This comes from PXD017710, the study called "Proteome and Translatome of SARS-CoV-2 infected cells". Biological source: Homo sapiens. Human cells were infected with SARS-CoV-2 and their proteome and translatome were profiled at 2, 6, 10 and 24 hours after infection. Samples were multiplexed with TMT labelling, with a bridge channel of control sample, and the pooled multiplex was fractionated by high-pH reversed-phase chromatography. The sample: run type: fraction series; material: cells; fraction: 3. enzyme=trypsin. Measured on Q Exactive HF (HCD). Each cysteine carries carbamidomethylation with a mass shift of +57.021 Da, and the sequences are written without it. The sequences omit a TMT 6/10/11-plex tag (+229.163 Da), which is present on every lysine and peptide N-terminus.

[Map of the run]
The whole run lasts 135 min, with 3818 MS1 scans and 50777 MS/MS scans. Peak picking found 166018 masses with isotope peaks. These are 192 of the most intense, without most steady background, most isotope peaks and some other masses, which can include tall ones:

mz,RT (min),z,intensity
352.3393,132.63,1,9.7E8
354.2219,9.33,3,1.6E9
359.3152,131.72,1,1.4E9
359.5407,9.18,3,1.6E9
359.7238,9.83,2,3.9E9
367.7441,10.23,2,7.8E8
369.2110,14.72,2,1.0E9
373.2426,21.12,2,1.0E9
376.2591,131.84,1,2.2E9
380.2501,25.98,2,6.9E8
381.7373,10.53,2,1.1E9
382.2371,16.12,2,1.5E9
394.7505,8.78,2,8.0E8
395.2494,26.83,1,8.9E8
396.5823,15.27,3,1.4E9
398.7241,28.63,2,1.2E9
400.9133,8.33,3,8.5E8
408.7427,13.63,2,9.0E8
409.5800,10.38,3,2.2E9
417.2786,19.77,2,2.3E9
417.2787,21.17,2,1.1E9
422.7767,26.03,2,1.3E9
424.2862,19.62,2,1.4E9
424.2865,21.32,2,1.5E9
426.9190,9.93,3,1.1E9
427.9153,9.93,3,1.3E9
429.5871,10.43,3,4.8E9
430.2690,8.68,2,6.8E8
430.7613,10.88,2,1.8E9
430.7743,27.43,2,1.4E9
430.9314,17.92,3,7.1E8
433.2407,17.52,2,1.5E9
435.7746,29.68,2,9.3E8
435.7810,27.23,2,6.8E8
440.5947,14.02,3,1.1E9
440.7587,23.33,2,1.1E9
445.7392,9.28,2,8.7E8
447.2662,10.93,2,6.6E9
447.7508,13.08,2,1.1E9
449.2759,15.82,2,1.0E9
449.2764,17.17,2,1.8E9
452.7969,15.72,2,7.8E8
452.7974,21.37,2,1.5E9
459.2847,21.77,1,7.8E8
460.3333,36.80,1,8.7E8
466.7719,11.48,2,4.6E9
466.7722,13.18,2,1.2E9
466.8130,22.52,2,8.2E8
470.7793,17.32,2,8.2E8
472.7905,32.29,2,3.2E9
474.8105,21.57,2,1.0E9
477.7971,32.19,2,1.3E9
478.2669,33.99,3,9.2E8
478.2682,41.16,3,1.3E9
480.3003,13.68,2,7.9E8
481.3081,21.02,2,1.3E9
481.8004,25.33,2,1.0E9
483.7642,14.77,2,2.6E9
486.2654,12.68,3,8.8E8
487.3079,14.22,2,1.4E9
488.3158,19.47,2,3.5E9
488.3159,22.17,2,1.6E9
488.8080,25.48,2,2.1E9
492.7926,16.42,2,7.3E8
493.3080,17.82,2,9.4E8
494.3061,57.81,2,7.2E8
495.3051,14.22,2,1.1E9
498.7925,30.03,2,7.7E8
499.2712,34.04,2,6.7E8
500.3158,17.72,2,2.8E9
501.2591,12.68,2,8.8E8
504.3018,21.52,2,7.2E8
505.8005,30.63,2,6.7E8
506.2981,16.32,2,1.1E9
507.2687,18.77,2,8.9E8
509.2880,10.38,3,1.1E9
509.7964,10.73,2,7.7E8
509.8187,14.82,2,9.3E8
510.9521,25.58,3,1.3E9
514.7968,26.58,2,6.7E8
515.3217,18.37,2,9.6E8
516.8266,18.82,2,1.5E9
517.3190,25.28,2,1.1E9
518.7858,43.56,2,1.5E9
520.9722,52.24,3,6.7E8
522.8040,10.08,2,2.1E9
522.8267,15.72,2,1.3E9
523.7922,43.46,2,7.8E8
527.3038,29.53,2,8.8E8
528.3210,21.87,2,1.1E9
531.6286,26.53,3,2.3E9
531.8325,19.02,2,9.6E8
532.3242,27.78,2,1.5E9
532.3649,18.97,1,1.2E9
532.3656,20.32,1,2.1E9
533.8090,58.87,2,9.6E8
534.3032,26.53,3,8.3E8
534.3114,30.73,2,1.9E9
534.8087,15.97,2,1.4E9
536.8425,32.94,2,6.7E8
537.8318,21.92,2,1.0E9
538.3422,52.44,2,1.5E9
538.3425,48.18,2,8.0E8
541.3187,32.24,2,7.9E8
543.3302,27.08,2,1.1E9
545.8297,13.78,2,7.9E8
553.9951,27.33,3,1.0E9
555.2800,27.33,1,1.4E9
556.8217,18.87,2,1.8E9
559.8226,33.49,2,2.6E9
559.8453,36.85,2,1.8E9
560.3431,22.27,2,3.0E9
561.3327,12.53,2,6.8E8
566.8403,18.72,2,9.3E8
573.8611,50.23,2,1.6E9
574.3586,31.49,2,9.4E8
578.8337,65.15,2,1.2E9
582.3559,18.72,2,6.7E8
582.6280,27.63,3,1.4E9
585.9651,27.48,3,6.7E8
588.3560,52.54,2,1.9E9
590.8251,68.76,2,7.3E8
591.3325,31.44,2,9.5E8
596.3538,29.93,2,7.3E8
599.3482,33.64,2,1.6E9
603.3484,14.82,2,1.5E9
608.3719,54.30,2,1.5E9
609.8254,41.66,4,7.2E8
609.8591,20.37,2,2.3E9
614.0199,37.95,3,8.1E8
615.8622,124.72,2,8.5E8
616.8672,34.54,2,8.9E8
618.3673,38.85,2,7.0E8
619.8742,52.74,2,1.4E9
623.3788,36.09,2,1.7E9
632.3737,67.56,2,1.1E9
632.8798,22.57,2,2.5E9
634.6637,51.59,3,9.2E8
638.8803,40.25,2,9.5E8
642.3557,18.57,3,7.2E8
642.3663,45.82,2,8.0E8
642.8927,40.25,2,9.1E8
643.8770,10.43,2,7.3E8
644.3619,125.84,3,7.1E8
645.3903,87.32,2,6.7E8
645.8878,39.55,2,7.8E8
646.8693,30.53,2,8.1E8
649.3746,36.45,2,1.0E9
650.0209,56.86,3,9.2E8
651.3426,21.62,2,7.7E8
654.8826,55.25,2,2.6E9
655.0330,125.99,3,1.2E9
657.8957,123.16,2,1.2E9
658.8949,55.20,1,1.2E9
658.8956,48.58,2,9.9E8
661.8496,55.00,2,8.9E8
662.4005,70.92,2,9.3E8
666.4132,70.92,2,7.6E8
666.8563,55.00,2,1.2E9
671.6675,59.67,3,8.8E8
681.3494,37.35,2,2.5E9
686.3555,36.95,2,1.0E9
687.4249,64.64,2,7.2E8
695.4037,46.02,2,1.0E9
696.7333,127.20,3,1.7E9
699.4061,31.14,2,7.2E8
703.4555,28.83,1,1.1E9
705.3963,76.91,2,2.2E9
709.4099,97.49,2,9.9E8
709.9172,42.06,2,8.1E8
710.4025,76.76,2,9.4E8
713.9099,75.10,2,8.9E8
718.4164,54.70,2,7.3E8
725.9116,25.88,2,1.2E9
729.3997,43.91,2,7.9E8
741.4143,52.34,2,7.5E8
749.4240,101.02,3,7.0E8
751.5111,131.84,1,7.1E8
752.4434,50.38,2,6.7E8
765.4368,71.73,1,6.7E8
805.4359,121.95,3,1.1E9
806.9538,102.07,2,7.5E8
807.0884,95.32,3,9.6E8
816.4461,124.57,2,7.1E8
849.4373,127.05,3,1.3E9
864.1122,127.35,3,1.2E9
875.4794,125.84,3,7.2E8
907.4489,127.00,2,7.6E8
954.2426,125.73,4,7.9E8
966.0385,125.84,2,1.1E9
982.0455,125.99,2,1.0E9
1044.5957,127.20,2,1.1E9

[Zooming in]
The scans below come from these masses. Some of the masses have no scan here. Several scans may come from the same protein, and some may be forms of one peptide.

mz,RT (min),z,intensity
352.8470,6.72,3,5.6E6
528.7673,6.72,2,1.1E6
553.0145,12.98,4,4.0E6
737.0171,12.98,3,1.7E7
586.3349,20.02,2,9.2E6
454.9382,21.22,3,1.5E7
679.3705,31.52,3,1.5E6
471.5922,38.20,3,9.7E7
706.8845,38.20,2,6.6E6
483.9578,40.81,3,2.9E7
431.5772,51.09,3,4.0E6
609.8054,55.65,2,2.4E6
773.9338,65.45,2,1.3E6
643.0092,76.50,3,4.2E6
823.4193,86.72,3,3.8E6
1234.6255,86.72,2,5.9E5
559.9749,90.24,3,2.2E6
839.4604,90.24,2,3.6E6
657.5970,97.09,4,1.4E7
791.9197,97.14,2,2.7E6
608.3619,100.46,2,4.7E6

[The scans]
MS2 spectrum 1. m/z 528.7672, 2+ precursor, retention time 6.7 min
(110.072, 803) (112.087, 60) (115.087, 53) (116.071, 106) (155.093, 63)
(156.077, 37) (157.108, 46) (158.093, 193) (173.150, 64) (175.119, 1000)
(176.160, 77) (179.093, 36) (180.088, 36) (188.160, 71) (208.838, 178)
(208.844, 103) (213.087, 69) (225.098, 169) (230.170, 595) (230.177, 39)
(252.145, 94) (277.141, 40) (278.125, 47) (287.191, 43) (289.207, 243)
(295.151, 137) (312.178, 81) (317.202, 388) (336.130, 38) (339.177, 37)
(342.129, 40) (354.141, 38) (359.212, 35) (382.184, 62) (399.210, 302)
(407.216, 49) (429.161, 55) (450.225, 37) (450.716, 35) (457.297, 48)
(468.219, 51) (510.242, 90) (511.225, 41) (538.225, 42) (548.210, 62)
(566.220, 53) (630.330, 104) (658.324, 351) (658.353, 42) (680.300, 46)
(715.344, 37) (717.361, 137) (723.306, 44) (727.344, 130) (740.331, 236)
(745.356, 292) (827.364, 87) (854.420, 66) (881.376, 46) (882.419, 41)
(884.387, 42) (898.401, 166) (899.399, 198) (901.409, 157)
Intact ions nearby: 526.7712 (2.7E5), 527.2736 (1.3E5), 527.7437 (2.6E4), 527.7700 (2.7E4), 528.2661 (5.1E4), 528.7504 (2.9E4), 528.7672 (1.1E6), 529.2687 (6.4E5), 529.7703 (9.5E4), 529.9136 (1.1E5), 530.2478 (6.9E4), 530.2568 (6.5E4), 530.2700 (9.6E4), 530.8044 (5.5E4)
Best hit: SPDESHR
Match confidence: highly likely
Labelled peaks:
175.12	y1 +R
312.18	y2 +H
399.21	y3 +S
740.33	y6 +PDE
317.20	b1 +S
658.32	b4 +PDE
745.36	b5 +S
882.42	b6 +H
157.11	y1-H2O
158.09	y1-NH3
295.15	y2-NH3
382.18	y3-NH3
510.24	y4-H2O
511.23	y4-NH3
723.31	y6-NH3
727.34	b5-H2O
289.21	a1
630.33	a4
717.36	a5
854.42	a6
213.09	internal PD
225.10	internal SH
336.13	internal ESH-H2O
342.13	internal PDE
354.14	internal ESH
429.16	internal PDES
566.22	internal PDESH
110.07	imm(H)
112.09	imm(R-NH3)
230.17	cleaved tag

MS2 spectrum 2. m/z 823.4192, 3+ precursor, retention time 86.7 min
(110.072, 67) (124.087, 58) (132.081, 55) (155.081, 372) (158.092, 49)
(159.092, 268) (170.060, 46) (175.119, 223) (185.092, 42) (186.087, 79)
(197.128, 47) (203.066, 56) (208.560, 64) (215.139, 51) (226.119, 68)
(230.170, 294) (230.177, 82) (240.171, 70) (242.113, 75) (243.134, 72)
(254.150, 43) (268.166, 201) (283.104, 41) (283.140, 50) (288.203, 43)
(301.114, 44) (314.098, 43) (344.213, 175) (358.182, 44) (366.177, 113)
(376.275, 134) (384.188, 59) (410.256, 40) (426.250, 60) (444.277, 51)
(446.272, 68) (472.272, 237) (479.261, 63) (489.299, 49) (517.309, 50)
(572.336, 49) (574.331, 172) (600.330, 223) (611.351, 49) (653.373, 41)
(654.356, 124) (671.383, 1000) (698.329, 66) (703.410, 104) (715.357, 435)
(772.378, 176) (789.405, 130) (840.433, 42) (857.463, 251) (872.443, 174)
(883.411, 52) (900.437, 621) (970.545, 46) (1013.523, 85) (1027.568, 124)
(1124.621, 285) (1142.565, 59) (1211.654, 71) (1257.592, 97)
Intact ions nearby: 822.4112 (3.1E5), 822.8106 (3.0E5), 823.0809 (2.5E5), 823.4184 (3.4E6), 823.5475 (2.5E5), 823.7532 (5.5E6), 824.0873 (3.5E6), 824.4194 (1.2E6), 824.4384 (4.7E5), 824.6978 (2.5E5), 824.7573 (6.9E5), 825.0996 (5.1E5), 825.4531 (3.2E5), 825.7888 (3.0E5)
Best hit: NQQDGQLEDSPGLWPGAGTIR
Match confidence: almost certain
Labelled peaks:
175.12	y1 +R
288.20	y2 +I
446.27	y4 +GT
517.31	y5 +A
574.33	y6 +G
671.38	y7 +P
857.46	y8 +W
970.55	y9 +L
1027.57	y10 +G
1124.62	y11 +P
1211.65	y12 +S
344.21	b1 +N
472.27	b2 +Q
600.33	b3 +Q
715.36	b4 +D
772.38	b5 +G
900.44	b6 +Q
1013.52	b7 +L
1142.57	b8 +E
1257.59	b9 +D
158.09	y1-NH3
653.37	y7-H2O
654.36	y7-NH3
840.43	y8-NH3
698.33	b4-NH3
883.41	b6-NH3
444.28	a2
572.34	a3
872.44	a6
155.08	internal PG
185.09	internal SP
186.09	internal GQ
197.13	internal TI-H2O
203.07	internal DS
215.14	internal TI
226.12	internal PGA
242.11	internal SPG
243.13	internal LE
268.17	internal PGL
283.14	internal PGAG
301.11	internal QDG
384.19	internal PGAGT
159.09	imm(W)
230.17	cleaved tag

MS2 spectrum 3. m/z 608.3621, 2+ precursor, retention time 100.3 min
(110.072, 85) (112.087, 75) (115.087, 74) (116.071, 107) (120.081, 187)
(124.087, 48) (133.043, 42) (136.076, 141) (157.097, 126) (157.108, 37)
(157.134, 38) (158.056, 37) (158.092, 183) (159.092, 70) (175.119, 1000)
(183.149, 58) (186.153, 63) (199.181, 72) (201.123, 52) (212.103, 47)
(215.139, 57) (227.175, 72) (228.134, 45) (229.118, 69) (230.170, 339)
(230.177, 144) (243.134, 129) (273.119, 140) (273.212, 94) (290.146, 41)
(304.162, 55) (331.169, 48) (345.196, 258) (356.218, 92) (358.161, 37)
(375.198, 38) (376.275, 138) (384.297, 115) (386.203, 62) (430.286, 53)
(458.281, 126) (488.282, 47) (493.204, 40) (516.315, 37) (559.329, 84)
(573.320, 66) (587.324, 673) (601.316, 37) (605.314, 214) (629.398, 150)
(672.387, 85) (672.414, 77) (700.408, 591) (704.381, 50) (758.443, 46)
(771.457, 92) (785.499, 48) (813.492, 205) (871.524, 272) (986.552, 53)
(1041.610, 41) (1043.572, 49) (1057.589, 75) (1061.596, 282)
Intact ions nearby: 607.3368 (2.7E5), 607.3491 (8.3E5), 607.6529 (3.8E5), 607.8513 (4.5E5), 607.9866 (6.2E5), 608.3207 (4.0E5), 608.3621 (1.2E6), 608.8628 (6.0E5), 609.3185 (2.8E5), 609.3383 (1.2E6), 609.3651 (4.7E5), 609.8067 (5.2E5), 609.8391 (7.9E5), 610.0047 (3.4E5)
Best hit: DLELLLDR
Match confidence: almost certain
Labelled peaks:
175.12	y1 +R
290.15	y2 +D
516.32	y4 +LL
629.40	y5 +L
758.44	y6 +E
871.52	y7 +L
345.20	b1 +D
458.28	b2 +L
587.32	b3 +E
700.41	b4 +L
813.49	b5 +L
1041.61	b7 +LD
157.11	y1-H2O
158.09	y1-NH3
273.12	y2-NH3
386.20	y3-NH3
430.29	a2
559.33	a3
672.41	a4
785.50	a5
199.18	internal LL-CO
201.12	internal LD-CO
215.14	internal LE-CO
227.18	internal LL
229.12	internal LD
243.13	internal LE
356.22	internal LEL
112.09	imm(R-NH3)
230.17	cleaved tag

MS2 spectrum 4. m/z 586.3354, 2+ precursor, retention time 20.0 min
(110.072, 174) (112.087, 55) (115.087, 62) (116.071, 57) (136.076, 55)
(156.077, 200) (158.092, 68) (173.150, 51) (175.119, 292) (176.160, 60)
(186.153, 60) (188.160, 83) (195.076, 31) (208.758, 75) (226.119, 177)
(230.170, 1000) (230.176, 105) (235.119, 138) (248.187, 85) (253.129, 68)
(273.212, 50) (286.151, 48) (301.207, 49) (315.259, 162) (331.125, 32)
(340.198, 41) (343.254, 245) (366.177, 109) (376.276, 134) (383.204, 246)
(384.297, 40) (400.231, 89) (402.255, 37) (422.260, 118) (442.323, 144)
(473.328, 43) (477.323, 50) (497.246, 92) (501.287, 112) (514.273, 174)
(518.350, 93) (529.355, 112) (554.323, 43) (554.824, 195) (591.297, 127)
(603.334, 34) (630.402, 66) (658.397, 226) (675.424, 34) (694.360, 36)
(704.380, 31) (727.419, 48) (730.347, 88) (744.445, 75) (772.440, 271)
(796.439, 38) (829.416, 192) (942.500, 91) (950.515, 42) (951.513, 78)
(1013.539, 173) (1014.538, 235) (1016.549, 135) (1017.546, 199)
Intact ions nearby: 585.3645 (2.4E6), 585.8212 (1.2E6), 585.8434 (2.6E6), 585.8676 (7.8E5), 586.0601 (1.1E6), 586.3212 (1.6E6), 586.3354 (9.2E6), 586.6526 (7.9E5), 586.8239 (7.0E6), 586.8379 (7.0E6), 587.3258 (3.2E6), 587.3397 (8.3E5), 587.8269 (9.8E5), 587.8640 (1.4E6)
Best hit: IVSENPQR
Match confidence: almost certain
Labelled peaks:
175.12	y1 +R
400.23	y3 +PQ
514.27	y4 +N
730.35	y6 +SE
829.42	y7 +V
343.25	b1 +I
442.32	b2 +V
529.36	b3 +S
658.40	b4 +E
772.44	b5 +N
158.09	y1-NH3
286.15	y2-NH3
383.20	y3-NH3
497.25	y4-NH3
315.26	a1
630.40	a4
744.45	a5
331.13	internal SEN
112.09	imm(R-NH3)
230.17	cleaved tag

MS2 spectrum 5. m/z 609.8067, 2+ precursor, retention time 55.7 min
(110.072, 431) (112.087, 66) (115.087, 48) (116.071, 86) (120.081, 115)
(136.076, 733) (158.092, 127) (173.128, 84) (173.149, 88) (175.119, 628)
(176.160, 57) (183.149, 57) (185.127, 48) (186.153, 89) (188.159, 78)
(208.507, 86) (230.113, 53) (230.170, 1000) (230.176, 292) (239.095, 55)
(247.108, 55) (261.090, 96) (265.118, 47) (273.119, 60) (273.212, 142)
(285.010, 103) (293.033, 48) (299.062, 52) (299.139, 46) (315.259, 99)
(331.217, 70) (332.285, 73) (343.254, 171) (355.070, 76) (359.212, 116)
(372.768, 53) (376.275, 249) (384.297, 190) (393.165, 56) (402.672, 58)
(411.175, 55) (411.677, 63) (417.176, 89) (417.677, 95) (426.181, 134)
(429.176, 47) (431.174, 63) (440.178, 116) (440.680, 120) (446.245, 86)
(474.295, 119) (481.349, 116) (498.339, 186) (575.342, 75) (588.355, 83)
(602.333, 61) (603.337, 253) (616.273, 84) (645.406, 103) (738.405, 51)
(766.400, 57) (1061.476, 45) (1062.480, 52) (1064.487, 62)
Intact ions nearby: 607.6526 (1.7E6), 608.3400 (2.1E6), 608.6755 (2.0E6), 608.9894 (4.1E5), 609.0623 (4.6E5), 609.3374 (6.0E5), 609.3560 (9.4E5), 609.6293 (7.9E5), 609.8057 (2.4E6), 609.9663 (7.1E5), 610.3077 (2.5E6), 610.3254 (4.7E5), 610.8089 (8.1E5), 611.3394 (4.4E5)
Best hit: LMEYYDR
Match confidence: highly likely
Labelled peaks:
175.12	y1 +R
616.27	y4 +YYD
343.25	b1 +L
474.30	b2 +M
603.34	b3 +E
766.40	b4 +Y
158.09	y1-NH3
273.12	y2-NH3
315.26	a1
575.34	a3
738.41	a4
112.09	imm(R-NH3)
136.08	imm(Y)
230.17	cleaved tag

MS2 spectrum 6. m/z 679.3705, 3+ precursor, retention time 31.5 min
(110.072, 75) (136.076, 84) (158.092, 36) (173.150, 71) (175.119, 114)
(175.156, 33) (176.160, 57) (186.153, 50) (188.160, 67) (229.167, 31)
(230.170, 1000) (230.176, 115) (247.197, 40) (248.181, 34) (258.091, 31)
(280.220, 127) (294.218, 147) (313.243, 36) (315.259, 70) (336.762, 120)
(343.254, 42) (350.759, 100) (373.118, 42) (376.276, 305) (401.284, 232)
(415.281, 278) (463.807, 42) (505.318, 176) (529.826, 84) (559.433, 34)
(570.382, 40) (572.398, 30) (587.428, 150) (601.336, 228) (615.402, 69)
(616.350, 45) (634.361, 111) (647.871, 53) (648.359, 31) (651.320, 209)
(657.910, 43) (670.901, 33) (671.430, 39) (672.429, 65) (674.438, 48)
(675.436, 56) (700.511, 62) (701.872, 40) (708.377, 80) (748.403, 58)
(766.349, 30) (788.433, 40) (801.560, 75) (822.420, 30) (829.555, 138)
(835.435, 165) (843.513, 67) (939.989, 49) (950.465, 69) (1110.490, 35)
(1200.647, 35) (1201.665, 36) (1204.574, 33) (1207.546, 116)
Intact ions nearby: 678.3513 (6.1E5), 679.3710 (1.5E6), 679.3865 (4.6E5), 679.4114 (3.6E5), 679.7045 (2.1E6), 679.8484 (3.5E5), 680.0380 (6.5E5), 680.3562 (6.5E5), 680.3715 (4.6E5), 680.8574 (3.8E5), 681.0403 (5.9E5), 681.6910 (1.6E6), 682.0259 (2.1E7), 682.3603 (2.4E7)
Best hit: KLEPCDSNEEK
Match confidence: almost certain
Labelled peaks:
376.28	y1 +K
505.32	y2 +E
634.36	y3 +E
748.40	y4 +N
835.44	y5 +S
950.47	y6 +D
1110.49	y7 +C
1207.55	y8 +P
587.43	b1 +K
294.22	b1++
700.51	b2 +L
350.76	b2++
829.56	b3 +E
415.28	b3++
463.81	b4++ +P
1201.67	b6 +CD
601.34	b6++
701.87	b8++ +SN
616.35	y3-H2O
559.43	a1
801.56	a3
373.12	internal PCD
230.17	cleaved tag

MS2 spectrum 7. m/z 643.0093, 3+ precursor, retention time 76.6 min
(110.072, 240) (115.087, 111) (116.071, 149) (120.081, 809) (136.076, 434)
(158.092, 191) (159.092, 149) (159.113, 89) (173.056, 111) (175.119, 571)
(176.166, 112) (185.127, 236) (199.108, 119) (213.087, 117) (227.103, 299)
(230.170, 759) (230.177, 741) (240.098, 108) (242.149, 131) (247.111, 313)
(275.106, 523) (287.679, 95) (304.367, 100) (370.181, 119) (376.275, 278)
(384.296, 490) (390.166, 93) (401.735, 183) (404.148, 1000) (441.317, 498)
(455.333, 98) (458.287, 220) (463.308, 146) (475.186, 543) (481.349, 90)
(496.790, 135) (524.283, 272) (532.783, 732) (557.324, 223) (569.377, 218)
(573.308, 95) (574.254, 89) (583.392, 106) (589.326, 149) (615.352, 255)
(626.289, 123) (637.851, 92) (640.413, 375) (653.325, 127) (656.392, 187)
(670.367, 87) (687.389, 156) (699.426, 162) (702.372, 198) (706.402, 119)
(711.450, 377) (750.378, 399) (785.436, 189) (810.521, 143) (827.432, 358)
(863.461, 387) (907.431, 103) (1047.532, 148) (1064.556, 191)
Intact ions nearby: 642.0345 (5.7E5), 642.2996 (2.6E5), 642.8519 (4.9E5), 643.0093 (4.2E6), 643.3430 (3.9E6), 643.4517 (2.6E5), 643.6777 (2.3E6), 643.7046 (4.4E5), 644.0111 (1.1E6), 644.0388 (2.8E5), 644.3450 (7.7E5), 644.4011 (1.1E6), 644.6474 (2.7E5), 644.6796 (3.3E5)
Best hit: STRVEFDLPEYSVR
Match confidence: almost certain
Labelled peaks:
175.12	y1 +R
524.28	y4 +YSV
653.33	y5 +E
750.38	y6 +P
863.46	y7 +L
287.68	b3++ +STR
401.74	b5++ +VE
1064.56	b7 +FD
532.78	b7++
589.33	b8++ +L
637.85	b9++ +P
702.37	b10++ +E
158.09	y1-NH3
557.32	b3-NH3
656.39	b4-NH3
785.44	b5-NH3
1047.53	b7-NH3
390.17	internal PEY
120.08	imm(F)
136.08	imm(Y)
230.17	cleaved tag

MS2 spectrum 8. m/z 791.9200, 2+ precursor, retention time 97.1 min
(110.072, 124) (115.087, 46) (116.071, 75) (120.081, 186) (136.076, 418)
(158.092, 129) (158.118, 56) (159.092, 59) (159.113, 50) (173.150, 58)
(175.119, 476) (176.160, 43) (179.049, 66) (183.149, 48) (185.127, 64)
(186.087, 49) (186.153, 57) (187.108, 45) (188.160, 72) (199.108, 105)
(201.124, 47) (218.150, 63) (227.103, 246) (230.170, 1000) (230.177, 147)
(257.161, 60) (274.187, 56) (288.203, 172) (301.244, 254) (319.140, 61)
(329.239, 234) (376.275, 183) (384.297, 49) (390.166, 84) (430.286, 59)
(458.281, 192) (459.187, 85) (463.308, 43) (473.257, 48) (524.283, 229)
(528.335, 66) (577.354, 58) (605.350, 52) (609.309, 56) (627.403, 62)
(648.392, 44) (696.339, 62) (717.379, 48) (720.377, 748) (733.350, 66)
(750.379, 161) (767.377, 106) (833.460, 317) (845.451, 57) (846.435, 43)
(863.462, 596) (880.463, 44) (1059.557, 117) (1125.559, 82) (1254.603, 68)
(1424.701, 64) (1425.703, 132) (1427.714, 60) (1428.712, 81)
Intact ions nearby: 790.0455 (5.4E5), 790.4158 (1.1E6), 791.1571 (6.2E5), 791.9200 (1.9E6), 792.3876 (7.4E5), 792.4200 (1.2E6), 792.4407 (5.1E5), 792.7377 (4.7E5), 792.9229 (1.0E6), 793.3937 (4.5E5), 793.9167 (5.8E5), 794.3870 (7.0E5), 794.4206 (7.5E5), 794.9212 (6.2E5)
Against scan 7, the neutral mass is about 344.18 Da lighter. Shared peaks include that scan's y1, y4, y6 and y7. Moved by the same mass: that scan's b7 to 720.38 (b4 here).
Best hit: VEFDLPEYSVR
Match confidence: almost certain
Labelled peaks:
175.12	y1 +R
274.19	y2 +V
524.28	y4 +YS
750.38	y6 +PE
863.46	y7 +L
1125.56	y9 +FD
1254.60	y10 +E
329.24	b1 +V
458.28	b2 +E
605.35	b3 +F
720.38	b4 +D
833.46	b5 +L
1059.56	b7 +PE
158.09	y1-NH3
257.16	y2-NH3
733.35	y6-NH3
845.45	y7-H2O
846.44	y7-NH3
301.24	a1
430.29	a2
577.35	a3
159.11	internal SV-CO
187.11	internal SV
199.11	internal PE-CO
227.10	internal PE
390.17	internal PEY
120.08	imm(F)
136.08	imm(Y)
230.17	cleaved tag

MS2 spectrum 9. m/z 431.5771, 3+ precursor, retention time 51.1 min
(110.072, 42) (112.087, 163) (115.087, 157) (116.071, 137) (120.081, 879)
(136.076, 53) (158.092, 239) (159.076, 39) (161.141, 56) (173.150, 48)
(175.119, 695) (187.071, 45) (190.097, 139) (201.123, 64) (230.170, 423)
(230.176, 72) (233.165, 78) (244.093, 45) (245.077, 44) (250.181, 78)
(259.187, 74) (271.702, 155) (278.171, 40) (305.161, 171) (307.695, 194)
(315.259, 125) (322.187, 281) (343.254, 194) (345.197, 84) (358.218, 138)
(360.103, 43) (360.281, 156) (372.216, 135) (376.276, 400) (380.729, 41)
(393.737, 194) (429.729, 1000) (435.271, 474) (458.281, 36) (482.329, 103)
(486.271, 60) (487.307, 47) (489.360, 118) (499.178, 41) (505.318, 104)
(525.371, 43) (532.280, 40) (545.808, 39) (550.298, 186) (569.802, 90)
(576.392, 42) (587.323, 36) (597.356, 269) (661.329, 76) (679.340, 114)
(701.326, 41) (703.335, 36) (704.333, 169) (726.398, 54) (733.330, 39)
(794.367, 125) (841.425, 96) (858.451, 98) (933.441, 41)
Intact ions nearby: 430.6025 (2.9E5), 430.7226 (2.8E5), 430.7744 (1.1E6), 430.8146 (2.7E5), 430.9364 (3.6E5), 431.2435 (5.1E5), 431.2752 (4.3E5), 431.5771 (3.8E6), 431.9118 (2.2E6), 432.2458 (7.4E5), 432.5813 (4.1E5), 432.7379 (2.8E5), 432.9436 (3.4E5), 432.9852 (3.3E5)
Best hit: LRDEDLFR
Match confidence: almost certain
Labelled peaks:
175.12	y1 +R
322.19	y2 +F
435.27	y3 +L
550.30	y4 +D
679.34	y5 +E
794.37	y6 +D
343.25	b1 +L
250.18	b2++ +R
307.70	b3++ +D
372.22	b4++ +E
858.45	b5 +D
429.73	b5++
486.27	b6++ +L
158.09	y1-NH3
305.16	y2-NH3
661.33	y5-H2O
933.44	y7-NH3
482.33	b2-NH3
597.36	b3-NH3
726.40	b4-NH3
841.43	b5-NH3
315.26	a1
245.08	internal DE
360.10	internal DED
112.09	imm(R-NH3)
120.08	imm(F)
230.17	cleaved tag

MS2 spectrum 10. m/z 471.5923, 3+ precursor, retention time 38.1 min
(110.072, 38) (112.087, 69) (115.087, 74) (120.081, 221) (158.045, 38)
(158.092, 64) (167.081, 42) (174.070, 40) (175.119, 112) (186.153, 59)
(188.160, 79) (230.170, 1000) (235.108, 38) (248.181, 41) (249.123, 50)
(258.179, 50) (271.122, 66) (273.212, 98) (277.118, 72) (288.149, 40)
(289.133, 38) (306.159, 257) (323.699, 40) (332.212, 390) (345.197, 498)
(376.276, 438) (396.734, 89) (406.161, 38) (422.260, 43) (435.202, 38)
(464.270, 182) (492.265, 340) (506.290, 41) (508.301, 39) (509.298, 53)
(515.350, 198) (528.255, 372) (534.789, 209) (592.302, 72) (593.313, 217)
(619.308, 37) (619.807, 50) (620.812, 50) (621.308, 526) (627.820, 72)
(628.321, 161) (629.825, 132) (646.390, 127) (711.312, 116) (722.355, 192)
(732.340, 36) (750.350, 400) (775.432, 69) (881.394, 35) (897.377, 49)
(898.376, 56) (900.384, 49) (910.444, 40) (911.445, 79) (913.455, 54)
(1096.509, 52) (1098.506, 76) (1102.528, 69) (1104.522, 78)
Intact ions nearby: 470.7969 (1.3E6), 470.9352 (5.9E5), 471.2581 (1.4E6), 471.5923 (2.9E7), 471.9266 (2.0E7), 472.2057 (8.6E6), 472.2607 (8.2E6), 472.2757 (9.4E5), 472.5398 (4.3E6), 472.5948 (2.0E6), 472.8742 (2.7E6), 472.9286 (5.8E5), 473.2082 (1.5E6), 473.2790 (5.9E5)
Best hit: DFEEMRK
Match confidence: almost certain
Labelled peaks:
376.28	y1 +K
332.21	y3++ +MR
396.73	y4++ +E
534.79	y6++ +FE
345.20	b1 +D
492.27	b2 +F
621.31	b3 +E
750.35	b4 +E
881.39	b5 +M
515.35	y2-NH3
258.18	y2-NH3++
646.39	y3-NH3
323.70	y3-NH3++
775.43	y4-NH3
732.34	b4-H2O
464.27	a2
593.31	a3
722.36	a4
249.12	internal FE-CO
277.12	internal FE
288.15	internal MR
406.16	internal FEE
112.09	imm(R-NH3)
120.08	imm(F)
230.17	cleaved tag

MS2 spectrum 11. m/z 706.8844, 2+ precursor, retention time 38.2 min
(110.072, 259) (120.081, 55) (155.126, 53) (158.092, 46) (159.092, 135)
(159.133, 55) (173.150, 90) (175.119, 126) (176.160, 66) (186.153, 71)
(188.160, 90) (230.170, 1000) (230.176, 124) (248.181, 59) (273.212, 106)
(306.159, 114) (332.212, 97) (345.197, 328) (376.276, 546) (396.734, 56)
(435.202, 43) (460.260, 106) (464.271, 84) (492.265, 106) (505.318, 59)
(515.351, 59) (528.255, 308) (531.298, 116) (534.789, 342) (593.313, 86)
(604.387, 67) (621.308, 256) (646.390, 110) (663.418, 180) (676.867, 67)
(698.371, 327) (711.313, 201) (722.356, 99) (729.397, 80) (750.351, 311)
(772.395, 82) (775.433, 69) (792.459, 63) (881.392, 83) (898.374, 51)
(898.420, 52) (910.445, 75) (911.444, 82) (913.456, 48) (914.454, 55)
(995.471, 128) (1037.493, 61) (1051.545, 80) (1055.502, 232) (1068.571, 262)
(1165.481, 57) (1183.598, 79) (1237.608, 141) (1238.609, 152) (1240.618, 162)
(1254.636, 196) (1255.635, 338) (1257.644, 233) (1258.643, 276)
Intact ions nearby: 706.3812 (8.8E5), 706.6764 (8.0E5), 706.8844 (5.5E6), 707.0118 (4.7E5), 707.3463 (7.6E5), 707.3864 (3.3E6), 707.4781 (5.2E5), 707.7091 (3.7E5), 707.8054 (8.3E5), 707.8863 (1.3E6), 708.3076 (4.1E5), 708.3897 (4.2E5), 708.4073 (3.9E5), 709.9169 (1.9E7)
Same neutral mass as scan 10, at another charge and at about the same time. Recurring here: scan 10's b1, b2, b3, b4, b5, y1, y4++ and y6++.
Best hit: DFEEMRK
Match confidence: almost certain
Labelled peaks:
376.28	y1 +K
663.42	y3 +MR
792.46	y4 +E
396.73	y4++
1068.57	y6 +FE
534.79	y6++
345.20	b1 +D
492.27	b2 +F
621.31	b3 +E
750.35	b4 +E
881.39	b5 +M
1037.49	b6 +R
515.35	y2-NH3
646.39	y3-NH3
775.43	y4-NH3
1051.55	y6-NH3
464.27	a2
593.31	a3
722.36	a4
698.37	precursor-NH3++
120.08	imm(F)
230.17	cleaved tag

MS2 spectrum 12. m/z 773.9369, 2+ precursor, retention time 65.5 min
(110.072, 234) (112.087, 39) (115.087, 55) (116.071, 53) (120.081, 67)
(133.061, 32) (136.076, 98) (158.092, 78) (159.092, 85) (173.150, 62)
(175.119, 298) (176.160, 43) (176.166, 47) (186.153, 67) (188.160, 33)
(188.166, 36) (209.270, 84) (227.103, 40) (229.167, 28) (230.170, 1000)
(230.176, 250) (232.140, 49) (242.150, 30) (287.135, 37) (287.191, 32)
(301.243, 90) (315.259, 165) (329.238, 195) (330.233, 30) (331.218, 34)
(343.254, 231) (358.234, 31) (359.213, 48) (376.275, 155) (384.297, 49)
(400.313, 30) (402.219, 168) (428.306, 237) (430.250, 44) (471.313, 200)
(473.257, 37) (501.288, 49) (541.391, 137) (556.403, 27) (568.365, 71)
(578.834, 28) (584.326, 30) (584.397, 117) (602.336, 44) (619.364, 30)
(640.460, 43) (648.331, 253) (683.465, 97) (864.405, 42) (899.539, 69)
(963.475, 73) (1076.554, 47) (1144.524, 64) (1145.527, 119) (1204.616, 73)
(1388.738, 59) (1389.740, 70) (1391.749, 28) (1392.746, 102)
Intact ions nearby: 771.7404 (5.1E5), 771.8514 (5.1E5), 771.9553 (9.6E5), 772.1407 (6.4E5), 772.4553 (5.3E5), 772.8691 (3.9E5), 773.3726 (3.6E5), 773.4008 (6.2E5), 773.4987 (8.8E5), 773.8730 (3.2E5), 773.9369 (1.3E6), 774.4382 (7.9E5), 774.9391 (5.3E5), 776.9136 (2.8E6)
Best hit: IQIVTDSASVER
Match confidence: almost certain
Labelled peaks:
175.12	y1 +R
648.33	y6
864.41	y8 +TD
963.48	y9 +V
1076.55	y10 +I
1204.62	y11 +Q
343.25	b1 +I
471.31	b2 +Q
584.40	b3 +I
683.47	b4 +V
899.54	b6 +TD
158.09	y1-NH3
287.14	y2-NH3
315.26	a1
556.40	a3
112.09	imm(R-NH3)
230.17	cleaved tag

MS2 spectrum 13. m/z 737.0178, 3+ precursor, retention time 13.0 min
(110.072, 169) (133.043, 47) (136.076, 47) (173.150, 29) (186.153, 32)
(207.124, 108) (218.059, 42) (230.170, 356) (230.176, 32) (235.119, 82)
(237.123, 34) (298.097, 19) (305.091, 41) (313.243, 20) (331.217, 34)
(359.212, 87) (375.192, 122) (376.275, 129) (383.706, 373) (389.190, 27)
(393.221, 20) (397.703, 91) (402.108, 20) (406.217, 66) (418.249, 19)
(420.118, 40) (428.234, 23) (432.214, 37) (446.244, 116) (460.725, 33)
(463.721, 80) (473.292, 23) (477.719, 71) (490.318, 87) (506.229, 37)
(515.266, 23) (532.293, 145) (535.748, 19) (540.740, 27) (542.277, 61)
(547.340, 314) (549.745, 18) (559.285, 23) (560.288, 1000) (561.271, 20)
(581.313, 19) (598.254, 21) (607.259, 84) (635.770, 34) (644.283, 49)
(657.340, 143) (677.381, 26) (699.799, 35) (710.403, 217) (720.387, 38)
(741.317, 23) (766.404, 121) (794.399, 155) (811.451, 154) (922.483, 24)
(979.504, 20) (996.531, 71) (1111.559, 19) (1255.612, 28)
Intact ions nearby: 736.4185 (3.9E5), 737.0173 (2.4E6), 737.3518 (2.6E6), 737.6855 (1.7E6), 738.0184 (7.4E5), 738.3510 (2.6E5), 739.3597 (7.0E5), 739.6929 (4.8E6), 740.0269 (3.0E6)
Best hit: ESNPHCGSDGQTYGNK
Match confidence: almost certain
Labelled peaks:
376.28	y1 +K
490.32	y2 +N
547.34	y3 +G
710.40	y4 +Y
811.45	y5 +T
996.53	y7 +GQ
1111.56	y8 +D
1255.61	y10 +GS
359.21	b1 +E
446.24	b2 +S
560.29	b3 +N
657.34	b4 +P
794.40	b5 +H
397.70	b5++
477.72	b6++ +C
506.23	b7++ +G
549.75	b8++ +S
607.26	b9++ +D
635.77	b10++ +G
699.80	b11++ +Q
473.29	y2-NH3
922.48	y6-NH3
979.50	y7-NH3
428.23	b2-H2O
542.28	b3-H2O
389.19	b5-NH3++
540.74	b8-H2O++
598.25	b9-H2O++
741.32	b12-H2O++
331.22	a1
418.25	a2
532.29	a3
766.40	a5
207.12	internal PH-CO
218.06	internal CG
235.12	internal PH
298.10	internal HC
305.09	internal CGS
420.12	internal CGSD
110.07	imm(H)
133.04	imm(C(cam))
136.08	imm(Y)
230.17	cleaved tag

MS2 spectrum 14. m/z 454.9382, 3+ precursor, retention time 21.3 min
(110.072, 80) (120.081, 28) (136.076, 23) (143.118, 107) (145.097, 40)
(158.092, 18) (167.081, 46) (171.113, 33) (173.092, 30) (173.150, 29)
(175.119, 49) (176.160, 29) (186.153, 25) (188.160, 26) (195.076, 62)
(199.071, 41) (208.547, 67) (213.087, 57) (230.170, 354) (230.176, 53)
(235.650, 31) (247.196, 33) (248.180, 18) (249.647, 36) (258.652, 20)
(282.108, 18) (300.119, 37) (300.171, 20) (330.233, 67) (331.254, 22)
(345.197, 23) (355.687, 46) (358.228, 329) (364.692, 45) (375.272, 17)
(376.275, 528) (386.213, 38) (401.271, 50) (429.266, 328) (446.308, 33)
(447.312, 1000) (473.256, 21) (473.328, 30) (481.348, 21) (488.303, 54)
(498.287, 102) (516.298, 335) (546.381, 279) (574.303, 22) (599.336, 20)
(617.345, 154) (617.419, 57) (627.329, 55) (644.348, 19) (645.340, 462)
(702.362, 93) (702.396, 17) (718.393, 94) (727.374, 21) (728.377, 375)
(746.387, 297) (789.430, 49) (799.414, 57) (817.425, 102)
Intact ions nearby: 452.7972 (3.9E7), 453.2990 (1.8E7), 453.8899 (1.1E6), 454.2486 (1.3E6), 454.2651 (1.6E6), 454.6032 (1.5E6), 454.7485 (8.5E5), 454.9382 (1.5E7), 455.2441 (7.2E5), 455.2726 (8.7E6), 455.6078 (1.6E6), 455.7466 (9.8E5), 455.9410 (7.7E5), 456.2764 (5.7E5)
Best hit: DTGAATQLK
Match confidence: about even
Labelled peaks:
376.28	y1 +K
617.42	y3 +QL
345.20	b1 +D
574.30	b4 +TGA
645.34	b5 +A
746.39	b6 +T
627.33	b5-H2O
728.38	b6-H2O
617.35	a5
718.39	a6
230.17	cleaved tag

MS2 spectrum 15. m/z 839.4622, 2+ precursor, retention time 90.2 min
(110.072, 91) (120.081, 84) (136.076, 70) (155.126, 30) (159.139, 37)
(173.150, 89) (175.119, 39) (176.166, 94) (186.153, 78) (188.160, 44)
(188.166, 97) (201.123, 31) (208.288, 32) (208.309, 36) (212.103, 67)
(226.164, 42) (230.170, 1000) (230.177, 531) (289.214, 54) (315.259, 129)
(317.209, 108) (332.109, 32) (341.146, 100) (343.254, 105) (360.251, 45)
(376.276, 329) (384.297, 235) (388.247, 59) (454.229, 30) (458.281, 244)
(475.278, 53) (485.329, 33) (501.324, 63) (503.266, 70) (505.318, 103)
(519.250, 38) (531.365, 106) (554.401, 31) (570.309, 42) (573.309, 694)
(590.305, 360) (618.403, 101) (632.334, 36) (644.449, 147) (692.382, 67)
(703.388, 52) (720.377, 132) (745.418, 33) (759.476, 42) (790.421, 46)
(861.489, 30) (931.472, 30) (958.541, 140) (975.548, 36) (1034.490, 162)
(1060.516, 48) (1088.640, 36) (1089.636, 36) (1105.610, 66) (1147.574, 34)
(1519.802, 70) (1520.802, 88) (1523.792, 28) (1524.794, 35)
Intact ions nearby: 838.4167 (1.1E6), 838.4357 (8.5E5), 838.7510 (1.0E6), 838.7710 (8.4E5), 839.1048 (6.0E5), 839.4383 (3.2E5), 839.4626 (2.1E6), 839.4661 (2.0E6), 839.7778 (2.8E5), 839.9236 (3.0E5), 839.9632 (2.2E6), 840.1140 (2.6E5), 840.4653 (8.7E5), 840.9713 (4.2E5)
Best hit: IDDFPNELEK
Match confidence: almost certain
Labelled peaks:
376.28	y1 +K
505.32	y2 +E
618.40	y3 +L
861.49	y5 +NE
958.54	y6 +P
1105.61	y7 +F
343.25	b1 +I
458.28	b2 +D
573.31	b3 +D
720.38	b4 +F
931.47	b6 +PN
1060.52	b7 +E
315.26	a1
692.38	a4
341.15	internal PNE
454.23	internal PNEL
120.08	imm(F)
230.17	cleaved tag

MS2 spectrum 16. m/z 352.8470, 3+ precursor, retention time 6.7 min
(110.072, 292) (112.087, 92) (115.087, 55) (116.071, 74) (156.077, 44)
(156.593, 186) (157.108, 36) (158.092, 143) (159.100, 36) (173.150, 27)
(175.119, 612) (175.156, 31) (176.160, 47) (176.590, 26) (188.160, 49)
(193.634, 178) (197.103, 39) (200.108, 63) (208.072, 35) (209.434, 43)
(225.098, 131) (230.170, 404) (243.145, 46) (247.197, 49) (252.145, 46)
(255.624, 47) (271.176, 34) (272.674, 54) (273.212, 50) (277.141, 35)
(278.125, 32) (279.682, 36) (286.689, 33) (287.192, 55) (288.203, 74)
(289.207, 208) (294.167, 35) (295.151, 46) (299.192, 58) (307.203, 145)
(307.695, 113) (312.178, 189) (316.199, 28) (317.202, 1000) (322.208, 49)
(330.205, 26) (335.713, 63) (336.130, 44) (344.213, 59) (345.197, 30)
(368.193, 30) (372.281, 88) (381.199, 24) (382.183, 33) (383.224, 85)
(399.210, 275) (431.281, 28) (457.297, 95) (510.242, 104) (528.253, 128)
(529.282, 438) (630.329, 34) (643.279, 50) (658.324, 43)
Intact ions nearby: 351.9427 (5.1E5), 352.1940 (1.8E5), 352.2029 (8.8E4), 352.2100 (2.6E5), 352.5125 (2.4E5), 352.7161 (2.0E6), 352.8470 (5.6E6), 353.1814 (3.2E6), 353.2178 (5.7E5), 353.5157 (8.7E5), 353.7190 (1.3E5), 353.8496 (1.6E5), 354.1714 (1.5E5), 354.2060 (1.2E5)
The same neutral mass as scan 1, in a different charge state and at about the same time. Recurring here: scan 1's b1, b4, y1, y2 and y3.
Best hit: SPDESHR
Match confidence: almost certain
Labelled peaks:
175.12	y1 +R
312.18	y2 +H
156.59	y2++
399.21	y3 +S
200.11	y3++
528.25	y4 +E
643.28	y5 +D
317.20	b1 +S
529.28	b3 +PD
658.32	b4 +E
157.11	y1-H2O
158.09	y1-NH3
294.17	y2-H2O
295.15	y2-NH3
381.20	y3-H2O
382.18	y3-NH3
510.24	y4-H2O
255.62	y4-H2O++
289.21	a1
630.33	a4
197.10	internal SH-CO
225.10	internal SH
110.07	imm(H)
112.09	imm(R-NH3)
230.17	cleaved tag

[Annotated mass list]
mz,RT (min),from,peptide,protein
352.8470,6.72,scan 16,SPDESHR,PWP1
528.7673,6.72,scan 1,SPDESHR,PWP1
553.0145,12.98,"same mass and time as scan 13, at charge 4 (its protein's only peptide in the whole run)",ESNPHCGSDGQTYGNK,SPINK6 (rests on one peptide)
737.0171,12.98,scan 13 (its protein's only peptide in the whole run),ESNPHCGSDGQTYGNK,SPINK6 (rests on one peptide)
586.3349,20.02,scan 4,IVSENPQR,ACSF3
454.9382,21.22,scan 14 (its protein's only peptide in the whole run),DTGAATQLK (only a guess),"ACTL7B, if the peptide is right (rests on one peptide)"
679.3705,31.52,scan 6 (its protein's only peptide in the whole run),KLEPCDSNEEK,AXIN1 (rests on one peptide)
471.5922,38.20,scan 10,DFEEMRK,COX6C
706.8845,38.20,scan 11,DFEEMRK,COX6C
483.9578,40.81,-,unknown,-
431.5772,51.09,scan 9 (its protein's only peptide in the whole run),LRDEDLFR,TEX30 (rests on one peptide)
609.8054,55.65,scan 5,LMEYYDR,ACSF3
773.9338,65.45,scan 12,IQIVTDSASVER,NR2C2
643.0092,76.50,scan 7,STRVEFDLPEYSVR,SNX30
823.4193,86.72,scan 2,NQQDGQLEDSPGLWPGAGTIR,GMPPA
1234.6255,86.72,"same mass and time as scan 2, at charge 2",NQQDGQLEDSPGLWPGAGTIR,GMPPA
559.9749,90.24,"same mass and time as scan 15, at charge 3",IDDFPNELEK,HELLS
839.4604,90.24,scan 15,IDDFPNELEK,HELLS
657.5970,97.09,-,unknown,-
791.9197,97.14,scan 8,VEFDLPEYSVR,SNX30
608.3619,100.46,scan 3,DLELLLDR,HELLS (or a close relative)

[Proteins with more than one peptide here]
- Scans 3 and 15: 2 peptides of Lymphoid-specific helicase (HELLS, Q9NRZ9). These scans cover residues 521-530 and 796-803 of its 838 residues. 1 of the peptides could also come from a close relative.
- Scans 4 and 5: 2 peptides of Malonate--CoA ligase ACSF3, mitochondrial (ACSF3, Q4G176). These scans cover residues 300-306 and 389-396 of its 576 residues.
- Scans 7 and 8: 2 peptides of Sorting nexin-30 (SNX30, Q5VWJ9). These scans cover residues 117-130 of its 437 residues.